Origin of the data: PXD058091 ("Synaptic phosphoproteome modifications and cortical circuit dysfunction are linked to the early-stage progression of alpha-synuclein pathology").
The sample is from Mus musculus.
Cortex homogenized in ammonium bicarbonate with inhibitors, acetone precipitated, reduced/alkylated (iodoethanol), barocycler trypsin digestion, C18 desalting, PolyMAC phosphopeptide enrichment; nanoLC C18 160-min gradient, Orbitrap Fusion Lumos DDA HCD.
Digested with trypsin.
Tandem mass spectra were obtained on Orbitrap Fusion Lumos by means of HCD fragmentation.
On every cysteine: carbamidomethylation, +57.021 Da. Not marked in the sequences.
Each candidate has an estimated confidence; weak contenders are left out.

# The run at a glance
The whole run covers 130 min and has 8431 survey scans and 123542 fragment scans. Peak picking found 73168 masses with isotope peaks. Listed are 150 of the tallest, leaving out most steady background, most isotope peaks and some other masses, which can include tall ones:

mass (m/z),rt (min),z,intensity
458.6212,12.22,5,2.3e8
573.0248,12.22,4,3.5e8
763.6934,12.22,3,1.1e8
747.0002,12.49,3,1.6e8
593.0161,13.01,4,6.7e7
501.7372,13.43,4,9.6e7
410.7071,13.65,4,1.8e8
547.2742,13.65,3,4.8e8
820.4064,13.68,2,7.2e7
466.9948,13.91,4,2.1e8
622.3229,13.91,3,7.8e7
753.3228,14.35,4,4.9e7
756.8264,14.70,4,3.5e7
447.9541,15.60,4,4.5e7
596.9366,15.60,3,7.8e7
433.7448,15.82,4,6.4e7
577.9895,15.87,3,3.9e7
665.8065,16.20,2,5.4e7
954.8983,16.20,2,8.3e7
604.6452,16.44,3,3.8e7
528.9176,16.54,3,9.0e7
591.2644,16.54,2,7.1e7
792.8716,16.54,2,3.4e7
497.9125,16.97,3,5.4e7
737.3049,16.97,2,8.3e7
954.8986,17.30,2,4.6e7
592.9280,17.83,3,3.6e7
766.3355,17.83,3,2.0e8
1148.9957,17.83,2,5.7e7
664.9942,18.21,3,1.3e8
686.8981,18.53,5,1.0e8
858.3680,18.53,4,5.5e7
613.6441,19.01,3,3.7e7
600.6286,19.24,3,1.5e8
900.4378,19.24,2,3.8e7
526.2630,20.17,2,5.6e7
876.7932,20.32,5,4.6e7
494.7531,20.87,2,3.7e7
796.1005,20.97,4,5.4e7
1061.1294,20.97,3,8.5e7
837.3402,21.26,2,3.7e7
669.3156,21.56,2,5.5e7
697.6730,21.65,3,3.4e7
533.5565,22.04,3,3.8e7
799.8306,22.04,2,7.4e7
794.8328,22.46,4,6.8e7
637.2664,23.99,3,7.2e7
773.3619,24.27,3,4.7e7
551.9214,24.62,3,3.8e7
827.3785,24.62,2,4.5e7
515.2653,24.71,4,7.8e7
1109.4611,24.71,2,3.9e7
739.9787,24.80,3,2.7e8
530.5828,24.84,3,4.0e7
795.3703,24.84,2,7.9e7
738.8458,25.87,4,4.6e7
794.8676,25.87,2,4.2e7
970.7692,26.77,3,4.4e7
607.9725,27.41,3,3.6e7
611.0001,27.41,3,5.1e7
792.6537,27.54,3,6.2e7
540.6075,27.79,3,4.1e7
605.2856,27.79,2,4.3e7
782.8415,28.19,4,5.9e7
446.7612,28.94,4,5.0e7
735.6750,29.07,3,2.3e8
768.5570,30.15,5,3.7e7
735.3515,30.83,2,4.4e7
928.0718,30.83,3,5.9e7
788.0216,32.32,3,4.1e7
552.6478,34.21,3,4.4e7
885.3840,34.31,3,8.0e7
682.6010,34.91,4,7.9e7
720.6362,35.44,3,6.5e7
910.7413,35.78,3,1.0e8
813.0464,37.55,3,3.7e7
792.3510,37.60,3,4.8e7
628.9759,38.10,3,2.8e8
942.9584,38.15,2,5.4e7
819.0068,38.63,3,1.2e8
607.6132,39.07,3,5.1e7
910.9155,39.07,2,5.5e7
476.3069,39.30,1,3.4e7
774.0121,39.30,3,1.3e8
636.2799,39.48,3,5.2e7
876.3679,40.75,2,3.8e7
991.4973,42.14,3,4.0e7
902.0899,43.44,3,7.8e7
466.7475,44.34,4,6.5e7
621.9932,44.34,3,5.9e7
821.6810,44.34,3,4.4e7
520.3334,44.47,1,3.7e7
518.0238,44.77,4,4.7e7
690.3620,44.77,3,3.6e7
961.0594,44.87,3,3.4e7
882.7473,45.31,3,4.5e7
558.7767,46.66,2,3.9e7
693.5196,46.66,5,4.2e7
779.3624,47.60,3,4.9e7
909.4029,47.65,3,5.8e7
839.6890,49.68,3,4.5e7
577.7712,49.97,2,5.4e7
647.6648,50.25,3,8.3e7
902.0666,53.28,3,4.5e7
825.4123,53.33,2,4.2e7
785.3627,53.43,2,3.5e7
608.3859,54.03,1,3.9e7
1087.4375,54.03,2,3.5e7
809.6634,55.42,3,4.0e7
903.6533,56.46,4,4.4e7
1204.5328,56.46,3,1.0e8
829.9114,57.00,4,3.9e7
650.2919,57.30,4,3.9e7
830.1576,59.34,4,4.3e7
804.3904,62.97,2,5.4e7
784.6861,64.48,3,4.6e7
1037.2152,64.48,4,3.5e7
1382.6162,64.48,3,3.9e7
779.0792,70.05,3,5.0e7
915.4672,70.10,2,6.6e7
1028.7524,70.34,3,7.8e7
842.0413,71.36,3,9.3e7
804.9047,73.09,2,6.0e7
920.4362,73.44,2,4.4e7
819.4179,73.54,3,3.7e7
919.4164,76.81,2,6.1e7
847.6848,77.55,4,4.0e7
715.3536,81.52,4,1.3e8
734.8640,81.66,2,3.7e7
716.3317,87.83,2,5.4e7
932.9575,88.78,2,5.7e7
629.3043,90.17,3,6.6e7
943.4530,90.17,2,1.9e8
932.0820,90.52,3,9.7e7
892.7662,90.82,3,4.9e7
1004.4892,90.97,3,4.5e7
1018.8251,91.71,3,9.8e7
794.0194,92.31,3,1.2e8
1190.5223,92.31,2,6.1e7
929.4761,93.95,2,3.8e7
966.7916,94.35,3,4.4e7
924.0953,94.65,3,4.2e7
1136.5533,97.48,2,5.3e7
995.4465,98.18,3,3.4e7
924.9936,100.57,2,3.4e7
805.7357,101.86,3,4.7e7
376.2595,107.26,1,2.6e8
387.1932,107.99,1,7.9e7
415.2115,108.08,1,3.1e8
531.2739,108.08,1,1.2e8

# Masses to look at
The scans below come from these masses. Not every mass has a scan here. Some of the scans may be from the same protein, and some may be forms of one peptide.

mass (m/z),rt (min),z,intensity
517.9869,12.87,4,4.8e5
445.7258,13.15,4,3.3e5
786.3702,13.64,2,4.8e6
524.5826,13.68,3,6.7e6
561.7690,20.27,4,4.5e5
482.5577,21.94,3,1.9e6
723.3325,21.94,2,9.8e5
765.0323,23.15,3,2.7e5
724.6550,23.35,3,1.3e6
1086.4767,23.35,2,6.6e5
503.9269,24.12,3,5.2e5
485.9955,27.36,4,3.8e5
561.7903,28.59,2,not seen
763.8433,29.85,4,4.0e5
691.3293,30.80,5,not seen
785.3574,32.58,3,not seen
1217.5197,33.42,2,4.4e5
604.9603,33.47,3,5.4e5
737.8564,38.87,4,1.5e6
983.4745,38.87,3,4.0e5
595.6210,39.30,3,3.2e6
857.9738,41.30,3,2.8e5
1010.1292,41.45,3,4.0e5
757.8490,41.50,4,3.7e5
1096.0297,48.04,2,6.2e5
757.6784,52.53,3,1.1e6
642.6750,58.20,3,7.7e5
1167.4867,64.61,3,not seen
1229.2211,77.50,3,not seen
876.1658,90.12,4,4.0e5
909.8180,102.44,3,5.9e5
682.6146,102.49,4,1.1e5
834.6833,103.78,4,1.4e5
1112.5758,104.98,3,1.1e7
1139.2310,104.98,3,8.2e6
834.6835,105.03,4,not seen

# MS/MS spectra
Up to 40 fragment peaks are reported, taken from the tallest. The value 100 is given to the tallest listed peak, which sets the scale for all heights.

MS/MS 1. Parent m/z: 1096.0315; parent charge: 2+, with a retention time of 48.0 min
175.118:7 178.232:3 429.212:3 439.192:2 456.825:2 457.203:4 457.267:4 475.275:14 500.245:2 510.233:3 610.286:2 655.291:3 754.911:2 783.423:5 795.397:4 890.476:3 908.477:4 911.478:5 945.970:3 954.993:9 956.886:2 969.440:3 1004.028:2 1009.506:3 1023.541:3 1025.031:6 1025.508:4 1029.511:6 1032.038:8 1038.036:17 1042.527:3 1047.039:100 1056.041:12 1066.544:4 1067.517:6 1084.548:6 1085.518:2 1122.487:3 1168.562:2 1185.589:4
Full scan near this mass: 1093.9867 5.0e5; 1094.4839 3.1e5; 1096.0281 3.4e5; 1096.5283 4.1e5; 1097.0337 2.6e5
Proposed sequence: SPSGGAAGPLLT[Phospho]PSQSLDGSRR [possible]; alternatively SPSGGAAGPLLTPSQS[Phospho]LDGSRR [unlikely]; alternatively SPSGGAAGPLLTPS[Phospho]QSLDGSRR [unlikely]
Source protein: BTB/POZ domain-containing protein KCTD12 (Kctd12, Q6WVG3)
Assigned peaks (best match):
y1 175.118
b6-H2O 439.192
b6 457.203
y4-H2O 457.267
y4 475.275
b7-H2O 510.233
y14-H3PO4^2 754.911
y15-H3PO4^2 783.423
b10 795.397
b11-H2O 890.476
b11 908.477
y19-H3PO4^2 911.478
y20-H3PO4^2 954.993
prec-H3PO4^2 1047.039
y10-H2O 1084.548
y11-H3PO4 1185.589

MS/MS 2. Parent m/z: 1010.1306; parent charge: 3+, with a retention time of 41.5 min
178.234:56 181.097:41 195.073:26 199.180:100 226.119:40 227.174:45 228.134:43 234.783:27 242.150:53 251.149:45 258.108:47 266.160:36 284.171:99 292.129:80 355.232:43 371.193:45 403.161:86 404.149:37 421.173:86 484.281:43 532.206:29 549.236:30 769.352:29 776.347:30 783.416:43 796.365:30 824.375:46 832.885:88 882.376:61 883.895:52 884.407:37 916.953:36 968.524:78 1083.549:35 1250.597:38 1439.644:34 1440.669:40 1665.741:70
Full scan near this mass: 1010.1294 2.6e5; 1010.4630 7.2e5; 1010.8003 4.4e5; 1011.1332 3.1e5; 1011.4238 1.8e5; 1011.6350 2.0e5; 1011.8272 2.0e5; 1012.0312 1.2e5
Proposed sequence: ILQEYQVQYTPQGDS[Phospho]DDGKGNQTVHK [probable]
Source protein: Glutaminase kidney isoform, mitochondrial (Gls, D3Z7P3)
Assigned peaks:
a2 199.180
b2 227.174
y2-H2O 266.160
y2 284.171
b3 355.232
internal-LQE 371.193
internal-QEY-H2O 403.161
internal-QEY 421.173
b4 484.281
y7 783.416
y16-H3PO4^2 832.885
y9 968.524
y10 1083.549
y14-H3PO4 1439.644

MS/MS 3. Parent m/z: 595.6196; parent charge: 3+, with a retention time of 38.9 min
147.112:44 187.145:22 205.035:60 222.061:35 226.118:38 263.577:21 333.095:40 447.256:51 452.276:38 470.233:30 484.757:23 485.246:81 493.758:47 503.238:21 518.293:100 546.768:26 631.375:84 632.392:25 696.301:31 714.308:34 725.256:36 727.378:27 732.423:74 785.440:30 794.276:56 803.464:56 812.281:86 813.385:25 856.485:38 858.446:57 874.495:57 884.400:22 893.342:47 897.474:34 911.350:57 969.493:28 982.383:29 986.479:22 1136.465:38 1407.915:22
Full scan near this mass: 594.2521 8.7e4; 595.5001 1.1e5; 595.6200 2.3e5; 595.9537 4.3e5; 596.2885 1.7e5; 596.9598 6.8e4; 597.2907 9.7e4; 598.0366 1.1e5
Proposed sequence: KGS[Phospho]EQDSVAATLATAQK [confident]
Source protein: Coiled-coil and C2 domain-containing protein 1B (Cc2d1b, Q8BRN9)
Assigned peaks:
y1 147.112
y4 447.256
y5 518.293
y6 631.375
b7-H3PO4 714.308
b6 725.256
y7 732.423
y8-H2O 785.440
b7-H2O 794.276
y8 803.464
b7 812.281
b8-H3PO4 813.385
y9-H2O 856.485
y9 874.495
b9-H3PO4 884.400
b8-H2O 893.342
b8 911.350
b9 982.383
b11-H2O 1136.465

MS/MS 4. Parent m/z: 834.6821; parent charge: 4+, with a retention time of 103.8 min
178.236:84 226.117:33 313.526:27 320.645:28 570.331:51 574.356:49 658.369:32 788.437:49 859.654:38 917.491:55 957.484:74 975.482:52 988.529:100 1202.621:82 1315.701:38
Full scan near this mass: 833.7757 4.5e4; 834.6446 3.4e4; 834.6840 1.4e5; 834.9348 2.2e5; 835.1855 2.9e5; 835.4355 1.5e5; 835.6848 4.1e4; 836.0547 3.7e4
Proposed sequence: RLSNVSSSGSINLLES[Phospho]PQLATLAEDVTAALAK [likely]; alternatively RLSNVSSSGSINLLESPQLAT[Phospho]LAEDVTAALAK [unlikely]
Source protein: Microtubule-associated protein 2 (Map2, P20357)
Assigned peaks (best match):
internal-PQ 226.117
b5 570.331
y6 574.356
y8 788.437
y9 917.491
b10-H2O 957.484
b10 975.482
y10 988.529
b12 1202.621
b13 1315.701

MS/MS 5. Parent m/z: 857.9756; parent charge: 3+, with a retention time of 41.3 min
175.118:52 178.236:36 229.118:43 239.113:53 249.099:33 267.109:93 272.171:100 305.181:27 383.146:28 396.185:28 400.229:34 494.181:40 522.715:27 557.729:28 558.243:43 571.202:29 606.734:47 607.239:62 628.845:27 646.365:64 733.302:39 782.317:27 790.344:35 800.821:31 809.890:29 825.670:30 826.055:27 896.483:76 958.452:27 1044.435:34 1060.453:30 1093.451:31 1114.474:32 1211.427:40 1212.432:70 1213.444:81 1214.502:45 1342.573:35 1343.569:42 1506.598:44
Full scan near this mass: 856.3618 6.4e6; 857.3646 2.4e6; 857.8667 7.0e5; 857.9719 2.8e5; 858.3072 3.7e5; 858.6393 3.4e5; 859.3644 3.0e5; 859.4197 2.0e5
Proposed sequence: HEAEDCKFS[Phospho]DDS[Phospho]DDDFVQPR [probable]
Source protein: Transcription intermediary factor 1-alpha (Trim24, Q64127)
Assigned peaks:
y1 175.118
a2 239.113
b2-H2O 249.099
b2 267.109
y2 272.171
y3 400.229
y5 646.365

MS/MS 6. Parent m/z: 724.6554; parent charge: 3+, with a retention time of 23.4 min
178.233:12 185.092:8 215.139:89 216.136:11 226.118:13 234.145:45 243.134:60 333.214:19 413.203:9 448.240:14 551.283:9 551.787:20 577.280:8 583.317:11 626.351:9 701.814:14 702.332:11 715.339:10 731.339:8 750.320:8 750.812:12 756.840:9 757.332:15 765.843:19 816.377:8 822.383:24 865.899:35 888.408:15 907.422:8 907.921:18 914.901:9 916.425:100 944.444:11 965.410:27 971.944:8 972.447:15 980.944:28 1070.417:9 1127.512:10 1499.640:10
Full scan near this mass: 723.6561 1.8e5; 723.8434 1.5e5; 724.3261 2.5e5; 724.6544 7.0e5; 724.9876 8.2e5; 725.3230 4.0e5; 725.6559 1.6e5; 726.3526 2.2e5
Proposed sequence: LETSLQDRDQGGS[Phospho]QEDVSK [confident]
Source protein: Erythrocyte membrane protein band 4.1 like 1 (Epb41l1, E9PV14)
Assigned peaks:
a2 215.139
y2-H2O 216.136
y2 234.145
b2 243.134
y3 333.214
b4-H2O 413.203
y4 448.240
y5 577.280
y13-H3PO4^2 701.814
y13^2 750.812
y14-H3PO4^2 765.843
y15-H3PO4^2 822.383
y16-H3PO4^2 865.899
y9-H3PO4 888.408
y16^2 914.901
y17-H3PO4^2 916.425
y17^2 965.410
y18-H3PO4^2 980.944

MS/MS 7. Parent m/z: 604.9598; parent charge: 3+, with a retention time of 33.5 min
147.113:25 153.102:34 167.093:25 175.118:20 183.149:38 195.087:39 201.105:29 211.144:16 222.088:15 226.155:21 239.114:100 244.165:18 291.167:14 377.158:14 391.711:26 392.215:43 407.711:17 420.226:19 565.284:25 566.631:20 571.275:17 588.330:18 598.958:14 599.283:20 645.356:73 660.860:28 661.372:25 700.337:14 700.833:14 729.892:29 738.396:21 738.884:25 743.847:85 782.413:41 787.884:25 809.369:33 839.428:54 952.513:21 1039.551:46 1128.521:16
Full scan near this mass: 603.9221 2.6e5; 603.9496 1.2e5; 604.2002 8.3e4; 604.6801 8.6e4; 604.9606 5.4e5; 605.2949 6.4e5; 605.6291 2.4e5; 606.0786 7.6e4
Proposed sequence: THSS[Phospho]PALSLGHGPVTGSK [likely]; alternatively THS[Phospho]SPALSLGHGPVTGSK [unlikely]
Source protein: PH and SEC7 domain-containing protein 2 (Psd2, Q6P1I6)
Assigned peaks (best match):
y1 147.113
internal-GH-CO 167.093
internal-GH 195.087
b2 239.114
y3 291.167
y8^2 391.711
y4 392.215
y9^2 420.226
y17^3 571.275
y6 588.330
prec-H2O^3 598.958
prec-NH3^3 599.283
y7 645.356
y14^2 660.860
y16-H3PO4^2 738.884
y8 782.413
y16^2 787.884
y9 839.428
y10 952.513
y11 1039.551

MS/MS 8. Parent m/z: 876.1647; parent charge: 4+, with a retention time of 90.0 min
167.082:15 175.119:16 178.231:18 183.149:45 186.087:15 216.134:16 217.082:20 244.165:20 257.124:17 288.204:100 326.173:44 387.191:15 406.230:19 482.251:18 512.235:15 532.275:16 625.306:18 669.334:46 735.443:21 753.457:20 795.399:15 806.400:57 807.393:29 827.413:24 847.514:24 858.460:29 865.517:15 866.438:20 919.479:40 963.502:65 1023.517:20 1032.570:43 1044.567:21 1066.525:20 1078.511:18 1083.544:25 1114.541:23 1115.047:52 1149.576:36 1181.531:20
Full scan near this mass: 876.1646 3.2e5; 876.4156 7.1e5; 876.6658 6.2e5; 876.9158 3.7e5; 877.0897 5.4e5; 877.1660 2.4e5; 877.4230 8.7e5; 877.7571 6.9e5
Proposed sequence: AGQPIDLS[Phospho]KVPS[Phospho]PLTDEEGDFILIHHEDLR [possible]; alternatively AGQPIDLSKVPS[Phospho]PLT[Phospho]DEEGDFILIHHEDLR [unlikely]; alternatively AGQPIDLS[Phospho]KVPSPLT[Phospho]DEEGDFILIHHEDLR [unlikely]
Source protein: Coiled-coil and C2 domain-containing protein 1B (Cc2d1b, Q8BRN9)
Assigned peaks (best match):
y1 175.119
b3 257.124
y2 288.204
internal-PID 326.173
y4 532.275
y5 669.334
y6 806.400
y7 919.479
y8 1032.570
y18-NH3^2 1066.525

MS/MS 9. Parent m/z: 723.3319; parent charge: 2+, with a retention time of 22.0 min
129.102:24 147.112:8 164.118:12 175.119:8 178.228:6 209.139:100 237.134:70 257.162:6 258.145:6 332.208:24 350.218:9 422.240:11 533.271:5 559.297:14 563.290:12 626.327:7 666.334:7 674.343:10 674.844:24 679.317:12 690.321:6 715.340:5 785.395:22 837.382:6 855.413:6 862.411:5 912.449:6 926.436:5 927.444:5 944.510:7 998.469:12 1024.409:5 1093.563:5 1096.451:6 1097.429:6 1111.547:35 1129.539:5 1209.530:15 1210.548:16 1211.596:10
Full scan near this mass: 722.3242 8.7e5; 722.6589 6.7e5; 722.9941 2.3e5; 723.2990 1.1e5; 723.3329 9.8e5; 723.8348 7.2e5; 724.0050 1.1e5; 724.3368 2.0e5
Proposed sequence: HVLSGS[Phospho]PEHFQK [probable]
Source protein: Coiled-coil domain-containing protein 85A (Ccdc85a, Q5SP85)
Assigned peaks:
y1-H2O 129.102
y1 147.112
a2 209.139
b2 237.134
y2-H2O 257.162
y2-NH3 258.145
b3-H2O 332.208
b3 350.218
y3 422.240
y4 559.297
b6-H3PO4 563.290
prec-H3PO4^2 674.343
y6 785.395
y9-H3PO4 998.469
y9 1096.451
y10-H3PO4 1111.547
y10 1209.530

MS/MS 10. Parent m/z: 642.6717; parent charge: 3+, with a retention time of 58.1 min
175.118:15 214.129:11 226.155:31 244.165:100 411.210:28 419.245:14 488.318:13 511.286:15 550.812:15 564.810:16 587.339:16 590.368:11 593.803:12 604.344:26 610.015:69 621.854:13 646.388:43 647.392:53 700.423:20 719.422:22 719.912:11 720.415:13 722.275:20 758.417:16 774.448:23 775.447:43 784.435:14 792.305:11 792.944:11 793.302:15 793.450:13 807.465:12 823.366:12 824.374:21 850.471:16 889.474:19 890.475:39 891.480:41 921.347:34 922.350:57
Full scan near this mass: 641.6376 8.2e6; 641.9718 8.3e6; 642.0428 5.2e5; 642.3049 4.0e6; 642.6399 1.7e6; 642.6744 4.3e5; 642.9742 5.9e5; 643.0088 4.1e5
Proposed sequence: KPAQTLVS[Phospho]PSHLLTEPK [likely]; alternatively KPAQT[Phospho]LVSPSHLLTEPK [unlikely]
Source protein: Coiled-coil and C2 domain-containing protein 1B (Cc2d1b, Q8BRN9)
Assigned peaks (best match):
b2 226.155
y2 244.165
y7^2 419.245
y9^2 511.286
b11-H3PO4^2 564.810
y5 587.339
prec-H3PO4^3 610.015
y6 700.423
b15-H3PO4^2 792.944
b15-H3PO4^2 M+1 793.450
b8-H3PO4 807.465
y16-H3PO4^2 850.471

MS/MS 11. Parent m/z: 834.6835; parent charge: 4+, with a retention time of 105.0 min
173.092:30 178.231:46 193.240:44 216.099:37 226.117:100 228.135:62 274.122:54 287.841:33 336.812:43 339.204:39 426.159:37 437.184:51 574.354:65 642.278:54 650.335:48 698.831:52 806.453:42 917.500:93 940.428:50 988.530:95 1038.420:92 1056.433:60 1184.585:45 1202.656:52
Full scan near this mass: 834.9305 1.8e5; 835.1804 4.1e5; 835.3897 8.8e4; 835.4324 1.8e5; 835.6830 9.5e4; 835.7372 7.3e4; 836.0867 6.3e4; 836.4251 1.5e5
Proposed sequence: RLSNVSSSGS[Phospho]INLLESPQLATLAEDVTAALAK [unlikely]; alternatively RLSNVSSS[Phospho]GSINLLESPQLATLAEDVTAALAK [unlikely]; alternatively RLSNVSS[Phospho]SGSINLLESPQLATLAEDVTAALAK [unlikely]; alternatively RLSNVS[Phospho]SSGSINLLESPQLATLAEDVTAALAK [unlikely]
Source protein: Microtubule-associated protein 2 (Map2, P20357), if the peptide is right
Assigned peaks (best match):
internal-PQL 339.204
y6 574.354
y16^2 806.453
y9 917.500
y10 988.530
b10-NH3 1038.420
b12-H3PO4 1184.585
y12 1202.656

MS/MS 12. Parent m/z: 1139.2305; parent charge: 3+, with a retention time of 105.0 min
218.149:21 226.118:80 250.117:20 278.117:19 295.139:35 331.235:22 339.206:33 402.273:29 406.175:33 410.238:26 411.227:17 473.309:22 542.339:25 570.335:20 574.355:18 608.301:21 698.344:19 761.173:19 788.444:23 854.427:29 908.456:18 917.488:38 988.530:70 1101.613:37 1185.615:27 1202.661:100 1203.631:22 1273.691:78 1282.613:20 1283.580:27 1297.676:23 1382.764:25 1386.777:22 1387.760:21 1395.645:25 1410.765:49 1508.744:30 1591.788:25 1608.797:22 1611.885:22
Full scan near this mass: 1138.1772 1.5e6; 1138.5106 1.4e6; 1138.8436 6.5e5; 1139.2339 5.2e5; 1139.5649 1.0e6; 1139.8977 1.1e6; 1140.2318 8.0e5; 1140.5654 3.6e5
Proposed sequence: RLSNVS[Phospho]SSGSINLLES[Phospho]PQLATLAEDVTAALAK [unlikely]; alternatively RLSNVSSSGS[Phospho]INLLES[Phospho]PQLATLAEDVTAALAK [unlikely]; alternatively RLSNVSSS[Phospho]GSINLLES[Phospho]PQLATLAEDVTAALAK [unlikely]; alternatively RLSNVSS[Phospho]SGSINLLES[Phospho]PQLATLAEDVTAALAK [unlikely]
Source protein: Microtubule-associated protein 2 (Map2, P20357)
Assigned peaks (best match):
y2 218.149
internal-PQ 226.118
y3 331.235
y4 402.273
internal-PQLA 410.238
y5 473.309
a5 542.339
b5 570.335
y6 574.355
b13^2 698.344
y8 788.444
y9 917.488
y10 988.530
y11 1101.613
y12-NH3 1185.615
y12 1202.661
y13 1273.691
b13-H3PO4 1297.676
y14 1386.777
b13 1395.645
b14-H3PO4 1410.765
b14 1508.744
y16 1611.885

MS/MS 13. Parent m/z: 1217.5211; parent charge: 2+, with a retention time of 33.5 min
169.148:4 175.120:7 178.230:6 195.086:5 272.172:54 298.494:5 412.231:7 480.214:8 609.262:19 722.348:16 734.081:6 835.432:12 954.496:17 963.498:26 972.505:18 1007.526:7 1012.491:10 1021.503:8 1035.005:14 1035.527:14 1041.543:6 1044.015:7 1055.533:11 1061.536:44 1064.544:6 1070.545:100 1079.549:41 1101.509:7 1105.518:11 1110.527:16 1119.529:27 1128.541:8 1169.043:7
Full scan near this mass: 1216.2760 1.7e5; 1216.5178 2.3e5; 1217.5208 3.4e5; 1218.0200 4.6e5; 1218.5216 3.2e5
Proposed sequence: VDHGAEIITQS[Phospho]PS[Phospho]RSSVAS[Phospho]PR [unlikely]; alternatively VDHGAEIITQS[Phospho]PSRS[Phospho]SVAS[Phospho]PR [unlikely]; alternatively VDHGAEIITQS[Phospho]PSRSS[Phospho]VAS[Phospho]PR [unlikely]
Source protein: Microtubule-associated protein 2 (Map2, P20357), if the peptide is right
Assigned peaks (best match):
y1 175.120
y2 272.172
y4-H3PO4 412.231
b5 480.214
b6 609.262
b7 722.348
b8 835.432
b10 1064.544
y10-H3PO4 1105.518

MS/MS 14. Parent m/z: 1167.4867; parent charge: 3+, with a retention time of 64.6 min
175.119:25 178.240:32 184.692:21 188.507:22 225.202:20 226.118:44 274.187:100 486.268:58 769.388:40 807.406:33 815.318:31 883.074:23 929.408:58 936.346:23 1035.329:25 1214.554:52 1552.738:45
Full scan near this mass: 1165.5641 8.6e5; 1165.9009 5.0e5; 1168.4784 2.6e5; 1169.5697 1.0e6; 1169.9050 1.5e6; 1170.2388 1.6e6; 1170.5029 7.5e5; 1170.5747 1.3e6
Proposed sequence: SGPAEEEDVPGS[Phospho]PCPDAGDPQLGLDCPGEPDVR isolated at M+1 [probable]
Source protein: PH and SEC7 domain-containing protein 2 (Psd2, Q6P1I6)
Assigned peaks:
y1 175.119
internal-PQ 226.118
y2 274.187
y4 486.268
y7 769.388
b8 815.318
y8 929.408
y11 1214.554
y14 1552.738

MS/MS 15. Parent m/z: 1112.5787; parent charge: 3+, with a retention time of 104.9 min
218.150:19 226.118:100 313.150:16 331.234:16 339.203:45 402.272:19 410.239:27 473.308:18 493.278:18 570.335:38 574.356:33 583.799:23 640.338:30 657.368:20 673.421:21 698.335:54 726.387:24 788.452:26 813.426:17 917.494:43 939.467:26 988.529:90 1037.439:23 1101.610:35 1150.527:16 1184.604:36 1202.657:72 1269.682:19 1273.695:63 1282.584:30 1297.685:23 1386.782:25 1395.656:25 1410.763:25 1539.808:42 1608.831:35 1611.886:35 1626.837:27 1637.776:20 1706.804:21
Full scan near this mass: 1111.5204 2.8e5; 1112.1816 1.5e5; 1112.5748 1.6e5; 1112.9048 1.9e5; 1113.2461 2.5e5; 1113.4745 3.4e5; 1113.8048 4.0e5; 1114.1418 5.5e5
Proposed sequence: RLSNVSS[Phospho]SGSINLLESPQLATLAEDVTAALAK [possible]; alternatively RLSNVSSS[Phospho]GSINLLESPQLATLAEDVTAALAK [possible]; alternatively RLSNVSSSGS[Phospho]INLLESPQLATLAEDVTAALAK [unlikely]
Source protein: Microtubule-associated protein 2 (Map2, P20357)
Assigned peaks (best match):
y2 218.150
internal-PQ 226.118
internal-SPQ 313.150
y3 331.234
internal-PQL 339.203
y4 402.272
internal-PQLA 410.239
y5 473.308
b5 570.335
y6 574.356
b6-NH3 640.338
b6 657.368
y7 673.421
b13^2 698.335
b7-H3PO4 726.387
y8 788.452
b8-H3PO4 813.426
y9 917.494
y10 988.529
b10-H2O 1037.439
y11 1101.610
b11-H2O 1150.527
b12-H3PO4 1184.604
y12 1202.657
y13 1273.695
b12 1282.584
b13-H3PO4 1297.685
y14 1386.782
b13 1395.656
b14-H3PO4 1410.763
b15-H3PO4 1539.808
y16 1611.886
b16-H3PO4 1626.837
b15 1637.776
b16-H2O 1706.804

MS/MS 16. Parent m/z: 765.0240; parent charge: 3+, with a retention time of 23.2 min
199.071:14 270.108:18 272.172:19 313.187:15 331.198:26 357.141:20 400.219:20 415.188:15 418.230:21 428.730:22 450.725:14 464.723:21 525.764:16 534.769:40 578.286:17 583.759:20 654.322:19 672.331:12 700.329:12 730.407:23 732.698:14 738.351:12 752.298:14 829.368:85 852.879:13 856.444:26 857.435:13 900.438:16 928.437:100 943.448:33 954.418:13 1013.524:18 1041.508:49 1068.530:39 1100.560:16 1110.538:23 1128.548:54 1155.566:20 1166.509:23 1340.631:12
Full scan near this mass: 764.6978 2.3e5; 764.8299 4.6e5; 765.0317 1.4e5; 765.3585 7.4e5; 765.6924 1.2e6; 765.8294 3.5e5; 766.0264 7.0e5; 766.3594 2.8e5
Proposed sequence: S[Phospho]LSCRPPM[Oxidation]VKLVCPADNPR [likely]; alternatively SLS[Phospho]CRPPM[Oxidation]VKLVCPADNPR [unlikely]
Source protein: von Willebrand factor (Vwf, Q8CIZ8)
Assigned peaks (best match):
y2 272.172
y7^2 415.188
y8^2 464.723
y7 829.368
y8 928.437

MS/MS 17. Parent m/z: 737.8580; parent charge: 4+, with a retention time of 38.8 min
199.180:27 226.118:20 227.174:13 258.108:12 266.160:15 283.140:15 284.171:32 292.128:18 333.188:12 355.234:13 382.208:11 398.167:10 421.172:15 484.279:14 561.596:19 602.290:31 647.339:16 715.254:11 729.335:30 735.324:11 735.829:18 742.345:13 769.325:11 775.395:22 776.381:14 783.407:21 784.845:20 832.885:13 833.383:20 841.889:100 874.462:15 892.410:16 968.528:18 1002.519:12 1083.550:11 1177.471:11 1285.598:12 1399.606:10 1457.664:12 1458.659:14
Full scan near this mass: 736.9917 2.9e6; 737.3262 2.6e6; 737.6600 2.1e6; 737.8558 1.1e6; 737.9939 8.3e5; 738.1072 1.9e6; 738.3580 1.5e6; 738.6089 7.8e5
Relative to scan 2, this peptide measures about 79.97 Da lighter. Recurring here: scan 2's b2, b3, b4, y2, y7, y9 and y10.
Proposed sequence: ILQEYQVQYTPQGDSDDGKGNQTVHK [confident]
Source protein: Glutaminase kidney isoform, mitochondrial (Gls, D3Z7P3)
Assigned peaks:
a2 199.180
internal-PQ 226.118
b2 227.174
internal-QE 258.108
y2-H2O 266.160
internal-PQG 283.140
y2 284.171
internal-YQ 292.128
b3 355.234
internal-PQGD 398.167
internal-QEY 421.172
b4 484.279
y16^3 561.596
b5 647.339
y14^2 729.335
b6 775.395
y7 783.407
y15-NH3^2 784.845
y16-H2O^2 832.885
y16-NH3^2 833.383
y16^2 841.889
b7 874.462
y17^2 892.410
y9 968.528
b8 1002.519
y10 1083.550
y12 1285.598
y14 1457.664
y14 M+1 1458.659

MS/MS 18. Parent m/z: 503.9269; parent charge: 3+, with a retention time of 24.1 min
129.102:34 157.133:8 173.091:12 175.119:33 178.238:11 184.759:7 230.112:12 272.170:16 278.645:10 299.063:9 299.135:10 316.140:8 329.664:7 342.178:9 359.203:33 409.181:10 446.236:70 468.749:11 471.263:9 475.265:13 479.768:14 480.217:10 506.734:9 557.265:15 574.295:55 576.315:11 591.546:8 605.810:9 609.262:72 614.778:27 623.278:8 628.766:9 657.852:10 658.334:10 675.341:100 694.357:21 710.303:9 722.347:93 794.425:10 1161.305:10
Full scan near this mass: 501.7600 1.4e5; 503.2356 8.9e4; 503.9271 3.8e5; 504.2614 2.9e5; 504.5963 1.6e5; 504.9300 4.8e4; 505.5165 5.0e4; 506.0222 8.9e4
Proposed sequence: VDHGAEIITQSPSR [confident]
Source protein: Microtubule-associated protein 2 (Map2, P20357)
Assigned peaks:
y1 175.119
internal-TQ 230.112
y5-H2O^2 278.645
y6-NH3^2 329.664
y3-NH3 342.178
y3 359.203
b4 409.181
y4 446.236
b5 480.217
y5-NH3 557.265
y5 574.295
b6 609.262
y6 675.341
b7 722.347

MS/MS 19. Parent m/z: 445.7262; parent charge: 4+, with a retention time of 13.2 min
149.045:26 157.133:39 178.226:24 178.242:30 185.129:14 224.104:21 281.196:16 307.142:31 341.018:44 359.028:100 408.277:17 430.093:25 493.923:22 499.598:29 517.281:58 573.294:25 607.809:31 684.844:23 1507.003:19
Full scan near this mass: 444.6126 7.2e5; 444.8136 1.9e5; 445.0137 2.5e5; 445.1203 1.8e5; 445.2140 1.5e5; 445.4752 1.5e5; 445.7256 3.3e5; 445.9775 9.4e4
Proposed sequence: ALKGPS[Phospho]PEHHKPLCK isolated at M+1 [probable]
Source protein: Coiled-coil domain-containing protein 85A (Ccdc85a, Q5SP85)
Assigned peaks:
a2 157.133
b2 185.129
y2 307.142
y4 517.281
y9^2 573.294
y10-H3PO4^2 607.809
y12-H3PO4^2 684.844

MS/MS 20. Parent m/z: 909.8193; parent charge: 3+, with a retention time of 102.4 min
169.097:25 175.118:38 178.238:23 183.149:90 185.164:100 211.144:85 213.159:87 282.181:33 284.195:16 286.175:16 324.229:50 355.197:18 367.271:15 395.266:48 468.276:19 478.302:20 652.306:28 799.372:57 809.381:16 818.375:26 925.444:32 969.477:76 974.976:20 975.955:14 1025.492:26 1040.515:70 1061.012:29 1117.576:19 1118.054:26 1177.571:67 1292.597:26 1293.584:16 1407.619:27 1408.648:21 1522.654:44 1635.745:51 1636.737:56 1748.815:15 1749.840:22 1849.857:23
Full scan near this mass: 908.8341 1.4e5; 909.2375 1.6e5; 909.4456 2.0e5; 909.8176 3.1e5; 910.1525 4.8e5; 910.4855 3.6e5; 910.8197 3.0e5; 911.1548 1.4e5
Proposed sequence: LVAPLLATVTILDDDHAGIFSFQDR [confident]
Source protein: Sodium/calcium exchanger 2 (Slc8a2, Q8K596)
Assigned peaks:
internal-AP 169.097
y1 175.118
internal-PL-CO 183.149
a2 185.164
internal-PL 211.144
b2 213.159
internal-APL 282.181
b3 284.195
internal-LAT 286.175
internal-PLL 324.229
internal-APLL 395.266
y5 652.306
y6 799.372
y14-H2O^2 809.381
y14^2 818.375
y16^2 925.444
y8 969.477
y17^2 974.976
y18^2 1025.492
y9 1040.515
y19^2 1061.012
y20^2 1117.576
y10 1177.571
y11 1292.597
y12 1407.619
y13 1522.654
y14 1635.745
y14 M+1 1636.737
y15 1748.815
y16 1849.857

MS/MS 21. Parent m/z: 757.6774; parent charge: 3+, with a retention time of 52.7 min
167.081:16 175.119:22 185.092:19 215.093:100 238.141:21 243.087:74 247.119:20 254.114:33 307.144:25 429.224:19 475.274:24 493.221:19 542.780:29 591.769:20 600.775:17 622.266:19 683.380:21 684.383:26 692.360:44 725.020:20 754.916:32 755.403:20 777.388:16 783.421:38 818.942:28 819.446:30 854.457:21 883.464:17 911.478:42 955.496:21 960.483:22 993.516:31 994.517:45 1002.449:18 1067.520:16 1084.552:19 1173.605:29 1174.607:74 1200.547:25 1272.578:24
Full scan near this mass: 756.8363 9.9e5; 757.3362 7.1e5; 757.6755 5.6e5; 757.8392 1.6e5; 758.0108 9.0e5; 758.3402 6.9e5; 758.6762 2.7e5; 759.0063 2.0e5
Proposed sequence: S[Phospho]PSGGAAGPLLTPS[Phospho]QSLDGSRR [unlikely]; alternatively SPS[Phospho]GGAAGPLLTPS[Phospho]QSLDGSRR [unlikely]; alternatively S[Phospho]PSGGAAGPLLTPSQS[Phospho]LDGSRR [unlikely]; alternatively SPS[Phospho]GGAAGPLLTPSQS[Phospho]LDGSRR [unlikely]
Source protein: BTB/POZ domain-containing protein KCTD12 (Kctd12, Q6WVG3)
Assigned peaks (best match):
b2-H3PO4 167.081
y1 175.119
y4^2 238.141
b3-H3PO4 254.114
y4 475.274
y10-H3PO4^2 542.780
y10^2 591.769
prec-H3PO4^3 725.020
y14-H3PO4^2 754.916
b10-H3PO4 777.388
y15-H3PO4^2 783.421
y16-H3PO4^2 818.942
y16-H3PO4^2 M+1 819.446
y17-H3PO4^2 854.457
y19-H3PO4^2 911.478
y19^2 960.483
y10-H3PO4 1084.552

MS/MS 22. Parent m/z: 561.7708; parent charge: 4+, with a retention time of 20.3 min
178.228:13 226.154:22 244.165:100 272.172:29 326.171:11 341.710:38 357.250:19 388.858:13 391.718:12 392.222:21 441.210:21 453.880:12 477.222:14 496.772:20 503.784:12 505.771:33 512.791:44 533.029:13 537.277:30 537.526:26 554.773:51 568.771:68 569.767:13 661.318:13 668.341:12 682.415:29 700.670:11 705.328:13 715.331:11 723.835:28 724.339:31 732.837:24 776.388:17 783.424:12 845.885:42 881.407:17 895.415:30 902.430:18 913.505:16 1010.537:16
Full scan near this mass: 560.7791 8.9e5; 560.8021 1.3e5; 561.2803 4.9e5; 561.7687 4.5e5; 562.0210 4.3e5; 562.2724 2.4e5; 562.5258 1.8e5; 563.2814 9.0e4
Proposed sequence: GS[Phospho]PEQQRHPHPGSSPEVLPK [probable]
Source protein: Coiled-coil domain-containing protein 85A (Ccdc85a, Q5SP85)
Assigned peaks:
y2-H2O 226.154
y2 244.165
internal-PEV 326.171
y6^2 341.710
y3 357.250
y10-H2O^2 496.772
y10^2 505.771
prec-H3PO4^4 537.277
prec-H3PO4^4 M+1 537.526
b10-H3PO4^2 568.771
y6 682.415
b14-H3PO4^2 732.837
b16-H3PO4^2 845.885
b17-H3PO4^2 895.415
b8-H3PO4 902.430
y9 913.505
y10 1010.537

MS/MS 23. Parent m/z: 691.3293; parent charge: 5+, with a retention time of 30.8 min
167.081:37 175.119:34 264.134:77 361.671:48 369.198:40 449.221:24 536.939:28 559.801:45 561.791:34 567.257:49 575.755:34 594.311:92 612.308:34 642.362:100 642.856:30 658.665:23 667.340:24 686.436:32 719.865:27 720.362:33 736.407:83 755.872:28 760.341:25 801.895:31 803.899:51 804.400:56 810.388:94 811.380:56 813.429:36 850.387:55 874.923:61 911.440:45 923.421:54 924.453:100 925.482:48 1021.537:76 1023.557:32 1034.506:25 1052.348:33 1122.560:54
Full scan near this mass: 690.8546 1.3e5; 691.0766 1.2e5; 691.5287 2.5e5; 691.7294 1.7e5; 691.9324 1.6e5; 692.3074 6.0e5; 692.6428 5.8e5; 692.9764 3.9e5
Proposed sequence: RRSLEPS[Phospho]EN[Deamidated]VHGAGGAFPASQTPSKPASADGHR [likely]; alternatively RRSLEPS[Phospho]ENVHGAGGAFPASQTPSKPASADGHR isolated at M+1 [unlikely]
Source protein: Proto-oncogene tyrosine-protein kinase Src (Src, P05480)
Assigned peaks (best match):
y1 175.119
y3 369.198
y11^2 561.791
b16^3 567.257
b9^2 575.755
y12^2 612.308
b5 642.362
y13-H2O^2 667.340
y14^2 719.865
y14^2 M+1 720.362
y16^2 803.899
y16^2 M+1 804.400
y8 810.388
b16^2 850.387
b17-H3PO4^2 874.923
y11 1122.560

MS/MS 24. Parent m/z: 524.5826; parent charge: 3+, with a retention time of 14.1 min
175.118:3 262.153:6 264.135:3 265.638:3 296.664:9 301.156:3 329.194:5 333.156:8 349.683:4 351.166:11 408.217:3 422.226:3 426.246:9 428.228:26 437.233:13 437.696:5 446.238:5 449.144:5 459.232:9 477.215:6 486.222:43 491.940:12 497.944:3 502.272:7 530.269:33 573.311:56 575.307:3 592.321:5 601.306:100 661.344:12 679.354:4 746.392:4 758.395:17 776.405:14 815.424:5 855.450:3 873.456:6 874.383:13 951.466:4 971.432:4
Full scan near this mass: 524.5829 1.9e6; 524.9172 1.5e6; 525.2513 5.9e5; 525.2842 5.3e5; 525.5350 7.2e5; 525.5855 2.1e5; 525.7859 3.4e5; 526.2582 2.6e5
Proposed sequence: RGSSAAAPPSS[Phospho]PPPGR [probable]
Source protein: Serine/threonine-protein kinase 32C (Stk32c, Q8QZV4)
Assigned peaks:
y1 175.118
y5^2 262.153
b6^2 265.638
y6-H3PO4^2 296.664
b7^2 301.156
y3 329.194
b8^2 349.683
y4 426.246
y9-H3PO4^2 437.233
y8^2 437.696
internal-PPSS[Phospho] 449.144
b5 459.232
y9-H2O^2 477.215
y9^2 486.222
a6 502.272
b6 530.269
a7 573.311
y6-H3PO4 592.321
b7 601.306
y7-H3PO4 679.354
y8-H3PO4 776.405
y9-H3PO4 873.456
y8 874.383
b11-H3PO4 951.466
y9 971.432

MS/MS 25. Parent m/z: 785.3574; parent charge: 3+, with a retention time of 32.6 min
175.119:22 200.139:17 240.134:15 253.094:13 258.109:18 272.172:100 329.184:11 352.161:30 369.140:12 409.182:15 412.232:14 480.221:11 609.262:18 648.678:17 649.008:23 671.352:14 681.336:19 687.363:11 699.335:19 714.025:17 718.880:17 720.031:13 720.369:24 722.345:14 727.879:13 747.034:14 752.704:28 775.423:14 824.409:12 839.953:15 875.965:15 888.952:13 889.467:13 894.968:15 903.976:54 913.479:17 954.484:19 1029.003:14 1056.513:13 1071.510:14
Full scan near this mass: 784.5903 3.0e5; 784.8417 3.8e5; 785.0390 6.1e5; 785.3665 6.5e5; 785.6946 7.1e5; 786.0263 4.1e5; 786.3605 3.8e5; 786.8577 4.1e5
Proposed sequence: VDHGAEIITQS[Phospho]PSRSSVAS[Phospho]PR [possible]; alternatively VDHGAEIITQSPSRS[Phospho]SVAS[Phospho]PR [unlikely]; alternatively VDHGAEIITQSPS[Phospho]RSSVAS[Phospho]PR [unlikely]; alternatively VDHGAEIITQSPSRSS[Phospho]VAS[Phospho]PR [unlikely]
Source protein: Microtubule-associated protein 2 (Map2, P20357), if the peptide is right
Assigned peaks (best match):
y1 175.119
internal-GAE 258.109
y2 272.172
b3 352.161
b4 409.182
y4-H3PO4 412.232
b5 480.221
b6 609.262
b7 722.345
b16-H3PO4^2 824.409

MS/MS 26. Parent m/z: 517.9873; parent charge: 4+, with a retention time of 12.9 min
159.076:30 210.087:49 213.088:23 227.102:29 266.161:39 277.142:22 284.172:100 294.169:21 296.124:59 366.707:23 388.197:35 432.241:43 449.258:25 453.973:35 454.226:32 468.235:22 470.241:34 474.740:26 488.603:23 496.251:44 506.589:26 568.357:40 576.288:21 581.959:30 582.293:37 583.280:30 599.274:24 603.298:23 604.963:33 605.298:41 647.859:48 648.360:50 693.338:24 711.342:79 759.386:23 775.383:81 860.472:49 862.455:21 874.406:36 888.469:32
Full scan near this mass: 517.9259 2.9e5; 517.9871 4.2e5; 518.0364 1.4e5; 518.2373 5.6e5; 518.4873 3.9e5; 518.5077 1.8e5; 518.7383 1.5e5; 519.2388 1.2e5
Proposed sequence: GTS[Phospho]PEHLKQHYGASPDHK [probable]
Source protein: Coiled-coil domain-containing protein 85A (Ccdc85a, Q5SP85)
Assigned peaks:
b2 159.076
y2-H2O 266.161
y2 284.172
b6-H3PO4^2 296.124
y4 496.251
y13^3 506.589
y15^3 581.959
y15^3 M+1 582.293
y5 583.280
y7-H2O 693.338
y7 711.342
y13^2 759.386
y8 874.406

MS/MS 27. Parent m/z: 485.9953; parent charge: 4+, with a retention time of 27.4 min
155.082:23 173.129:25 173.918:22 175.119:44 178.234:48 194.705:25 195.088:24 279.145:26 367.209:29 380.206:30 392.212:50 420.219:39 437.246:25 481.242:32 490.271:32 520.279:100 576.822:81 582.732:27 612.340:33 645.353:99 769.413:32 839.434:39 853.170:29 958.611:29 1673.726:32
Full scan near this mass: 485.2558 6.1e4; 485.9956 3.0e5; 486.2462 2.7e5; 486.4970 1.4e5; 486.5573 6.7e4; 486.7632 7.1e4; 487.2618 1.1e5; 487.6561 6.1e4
Proposed sequence: KTHSS[Phospho]PALSLGHGPVTGSK [possible]; alternatively KTHS[Phospho]SPALSLGHGPVTGSK [unlikely]
Source protein: PH and SEC7 domain-containing protein 2 (Psd2, Q6P1I6)
Assigned peaks (best match):
internal-GP 155.082
internal-GH 195.088
b3 367.209
y4 392.212
y9^2 420.219
y11^2 520.279
y12^2 576.822
y13^2 612.340
y7 645.353
y9 839.434

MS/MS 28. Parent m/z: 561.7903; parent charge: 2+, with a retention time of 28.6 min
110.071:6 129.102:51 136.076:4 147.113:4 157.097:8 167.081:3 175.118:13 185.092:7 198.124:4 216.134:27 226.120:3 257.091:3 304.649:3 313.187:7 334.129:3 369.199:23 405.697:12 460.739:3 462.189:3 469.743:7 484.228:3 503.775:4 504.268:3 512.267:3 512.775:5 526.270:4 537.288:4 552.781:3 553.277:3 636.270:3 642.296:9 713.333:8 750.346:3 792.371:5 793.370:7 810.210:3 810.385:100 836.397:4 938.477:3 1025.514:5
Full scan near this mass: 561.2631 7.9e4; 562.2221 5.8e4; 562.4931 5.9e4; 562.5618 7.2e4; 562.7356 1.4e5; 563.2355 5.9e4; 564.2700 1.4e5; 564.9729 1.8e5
Proposed sequence: PSKPASADGHR [confident]
Source protein: Proto-oncogene tyrosine-protein kinase Src (Src, P05480)
Assigned peaks:
Imm-H 110.071
a2 157.097
b2-H2O 167.081
y1 175.118
b2 185.092
internal-SK-H2O 198.124
internal-SK 216.134
b3 313.187
y3 369.199
y8^2 405.697
y9-H2O^2 460.739
y9^2 469.743
y4 484.228
prec-H2O^2 552.781
prec-NH3^2 553.277
y6 642.296
y7 713.333
y8-H2O 792.371
y8 810.385
y9 938.477
y10 1025.514

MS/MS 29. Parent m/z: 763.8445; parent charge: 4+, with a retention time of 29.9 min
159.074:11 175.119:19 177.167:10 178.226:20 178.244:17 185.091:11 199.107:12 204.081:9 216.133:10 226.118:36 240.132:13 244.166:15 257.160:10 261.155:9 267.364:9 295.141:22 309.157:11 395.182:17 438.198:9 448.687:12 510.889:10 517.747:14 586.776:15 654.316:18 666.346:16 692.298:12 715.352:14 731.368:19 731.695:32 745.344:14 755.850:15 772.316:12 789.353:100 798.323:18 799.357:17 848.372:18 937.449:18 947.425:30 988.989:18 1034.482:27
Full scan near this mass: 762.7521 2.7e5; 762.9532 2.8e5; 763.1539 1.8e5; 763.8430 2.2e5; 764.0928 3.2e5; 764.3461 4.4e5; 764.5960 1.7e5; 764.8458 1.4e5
Proposed sequence: KQSEPNSMDKNAGQVVS[Phospho]PQSAPACAENK [unlikely]; alternatively KQS[Phospho]EPNSMDKNAGQVVSPQSAPACAENK [unlikely]; alternatively KQSEPNS[Phospho]MDKNAGQVVSPQSAPACAENK [unlikely]
Source protein: Sodium-driven chloride bicarbonate exchanger (Slc4a10, Q5DTL9), if the peptide is right
Assigned peaks (best match):
b2-NH3 240.132
b2 257.160
y2 261.155
y7^2 395.182
y11^2 586.776
y6 692.298
y7 789.353
b15-NH3^2 799.357
y9 947.425

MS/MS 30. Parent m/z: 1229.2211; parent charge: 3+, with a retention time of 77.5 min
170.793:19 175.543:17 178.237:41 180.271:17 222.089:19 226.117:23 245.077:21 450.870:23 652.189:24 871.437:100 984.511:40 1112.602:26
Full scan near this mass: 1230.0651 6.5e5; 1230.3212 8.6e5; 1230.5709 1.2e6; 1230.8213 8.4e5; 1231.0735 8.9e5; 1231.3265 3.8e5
Proposed sequence: KLEDAEKEEEQS[Phospho]MLAMEDEGTVQLPLEGHYR isolated at M+1 [possible]; alternatively KLEDAEKEEEQSMLAMEDEGT[Phospho]VQLPLEGHYR isolated at M+1 [unlikely]
Source protein: Sodium-driven chloride bicarbonate exchanger (Slc4a10, Q5DTL9), if the peptide is right
Assigned peaks (best match):
internal-ED 245.077
y7 871.437
y8 984.511
y9 1112.602

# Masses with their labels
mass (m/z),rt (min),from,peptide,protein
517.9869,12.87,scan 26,GTS[Phospho]PEHLKQHYGASPDHK,Ccdc85a
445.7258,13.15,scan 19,ALKGPS[Phospho]PEHHKPLCK isolated at M+1,Ccdc85a
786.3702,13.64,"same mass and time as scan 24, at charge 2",RGSSAAAPPSS[Phospho]PPPGR,Stk32c
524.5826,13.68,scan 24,RGSSAAAPPSS[Phospho]PPPGR,Stk32c
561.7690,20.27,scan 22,GS[Phospho]PEQQRHPHPGSSPEVLPK,Ccdc85a
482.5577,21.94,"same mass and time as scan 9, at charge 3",HVLSGS[Phospho]PEHFQK,Ccdc85a
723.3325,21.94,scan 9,HVLSGS[Phospho]PEHFQK,Ccdc85a
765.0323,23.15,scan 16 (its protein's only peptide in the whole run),S[Phospho]LSCRPPM[Oxidation]VKLVCPADNPR (site uncertain),Vwf (rests on one peptide)
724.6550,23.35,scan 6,LETSLQDRDQGGS[Phospho]QEDVSK,Epb41l1
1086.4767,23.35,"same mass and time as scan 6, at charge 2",LETSLQDRDQGGS[Phospho]QEDVSK,Epb41l1
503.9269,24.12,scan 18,VDHGAEIITQSPSR,Map2
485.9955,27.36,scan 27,KTHSS[Phospho]PALSLGHGPVTGSK (site uncertain),Psd2
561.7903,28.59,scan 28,PSKPASADGHR,Src
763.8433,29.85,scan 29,KQSEPNSMDKNAGQVVS[Phospho]PQSAPACAENK (only a guess),"Slc4a10, if the peptide is right"
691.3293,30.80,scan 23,RRSLEPS[Phospho]EN[Deamidated]VHGAGGAFPASQTPSKPASADGHR (uncertain),Src
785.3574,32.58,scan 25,VDHGAEIITQS[Phospho]PSRSSVAS[Phospho]PR (only a guess),"Map2, if the peptide is right"
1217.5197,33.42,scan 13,VDHGAEIITQS[Phospho]PS[Phospho]RSSVAS[Phospho]PR (only a guess),"Map2, if the peptide is right"
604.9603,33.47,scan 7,THSS[Phospho]PALSLGHGPVTGSK (site uncertain),Psd2
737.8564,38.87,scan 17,ILQEYQVQYTPQGDSDDGKGNQTVHK,Gls
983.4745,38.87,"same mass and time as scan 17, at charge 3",ILQEYQVQYTPQGDSDDGKGNQTVHK,Gls
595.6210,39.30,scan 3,KGS[Phospho]EQDSVAATLATAQK,Cc2d1b
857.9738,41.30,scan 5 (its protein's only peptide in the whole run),HEAEDCKFS[Phospho]DDS[Phospho]DDDFVQPR,Trim24 (rests on one peptide)
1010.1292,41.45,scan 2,ILQEYQVQYTPQGDS[Phospho]DDGKGNQTVHK,Gls
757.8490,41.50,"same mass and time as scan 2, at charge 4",ILQEYQVQYTPQGDS[Phospho]DDGKGNQTVHK,Gls
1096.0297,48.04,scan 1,SPSGGAAGPLLT[Phospho]PSQSLDGSRR (site uncertain),Kctd12
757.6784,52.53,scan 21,S[Phospho]PSGGAAGPLLTPS[Phospho]QSLDGSRR (site uncertain),Kctd12
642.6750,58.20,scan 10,KPAQTLVS[Phospho]PSHLLTEPK (site uncertain),Cc2d1b
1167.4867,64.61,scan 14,SGPAEEEDVPGS[Phospho]PCPDAGDPQLGLDCPGEPDVR isolated at M+1,Psd2
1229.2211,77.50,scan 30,KLEDAEKEEEQS[Phospho]MLAMEDEGTVQLPLEGHYR isolated at M+1 (only a guess),"Slc4a10, if the peptide is right"
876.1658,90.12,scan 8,AGQPIDLS[Phospho]KVPS[Phospho]PLTDEEGDFILIHHEDLR (site uncertain),Cc2d1b
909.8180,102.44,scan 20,LVAPLLATVTILDDDHAGIFSFQDR,Slc8a2
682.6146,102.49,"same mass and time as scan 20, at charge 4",LVAPLLATVTILDDDHAGIFSFQDR,Slc8a2
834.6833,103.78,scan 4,RLSNVSSSGSINLLES[Phospho]PQLATLAEDVTAALAK (site uncertain),Map2
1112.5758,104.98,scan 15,RLSNVSS[Phospho]SGSINLLESPQLATLAEDVTAALAK (site uncertain),Map2
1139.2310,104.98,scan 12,RLSNVS[Phospho]SSGSINLLES[Phospho]PQLATLAEDVTAALAK (site uncertain),Map2
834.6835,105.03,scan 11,RLSNVSSSGS[Phospho]INLLESPQLATLAEDVTAALAK (only a guess),"Map2, if the peptide is right"

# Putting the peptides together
- Scans 3, 8 and 10: 3 peptides of Coiled-coil and C2 domain-containing protein 1B (Cc2d1b, Q8BRN9). These scans cover residues 453-469, 495-511 and 572-601 of its 848 residues.
- Scans 4, 12, 15 and 18: 2 peptides of Microtubule-associated protein 2 (Map2, P20357). These scans cover residues 1773-1786 and 1794-1825 of its 1828 residues. Scans 11, 13 and 25 may belong here too.
- Scans 7, 14 and 27: 3 peptides of PH and SEC7 domain-containing protein 2 (Psd2, Q6P1I6). These scans cover residues 99-131 and 742-760 of its 770 residues.
- Scans 9, 19, 22 and 26: 4 peptides of Coiled-coil domain-containing protein 85A (Ccdc85a, Q5SP85). These scans cover residues 268-314 and 351-368 of its 500 residues.
- Scans 23 and 28: 2 peptides of Proto-oncogene tyrosine-protein kinase Src (Src, P05480). These scans cover residues 15-47 of its 535 residues.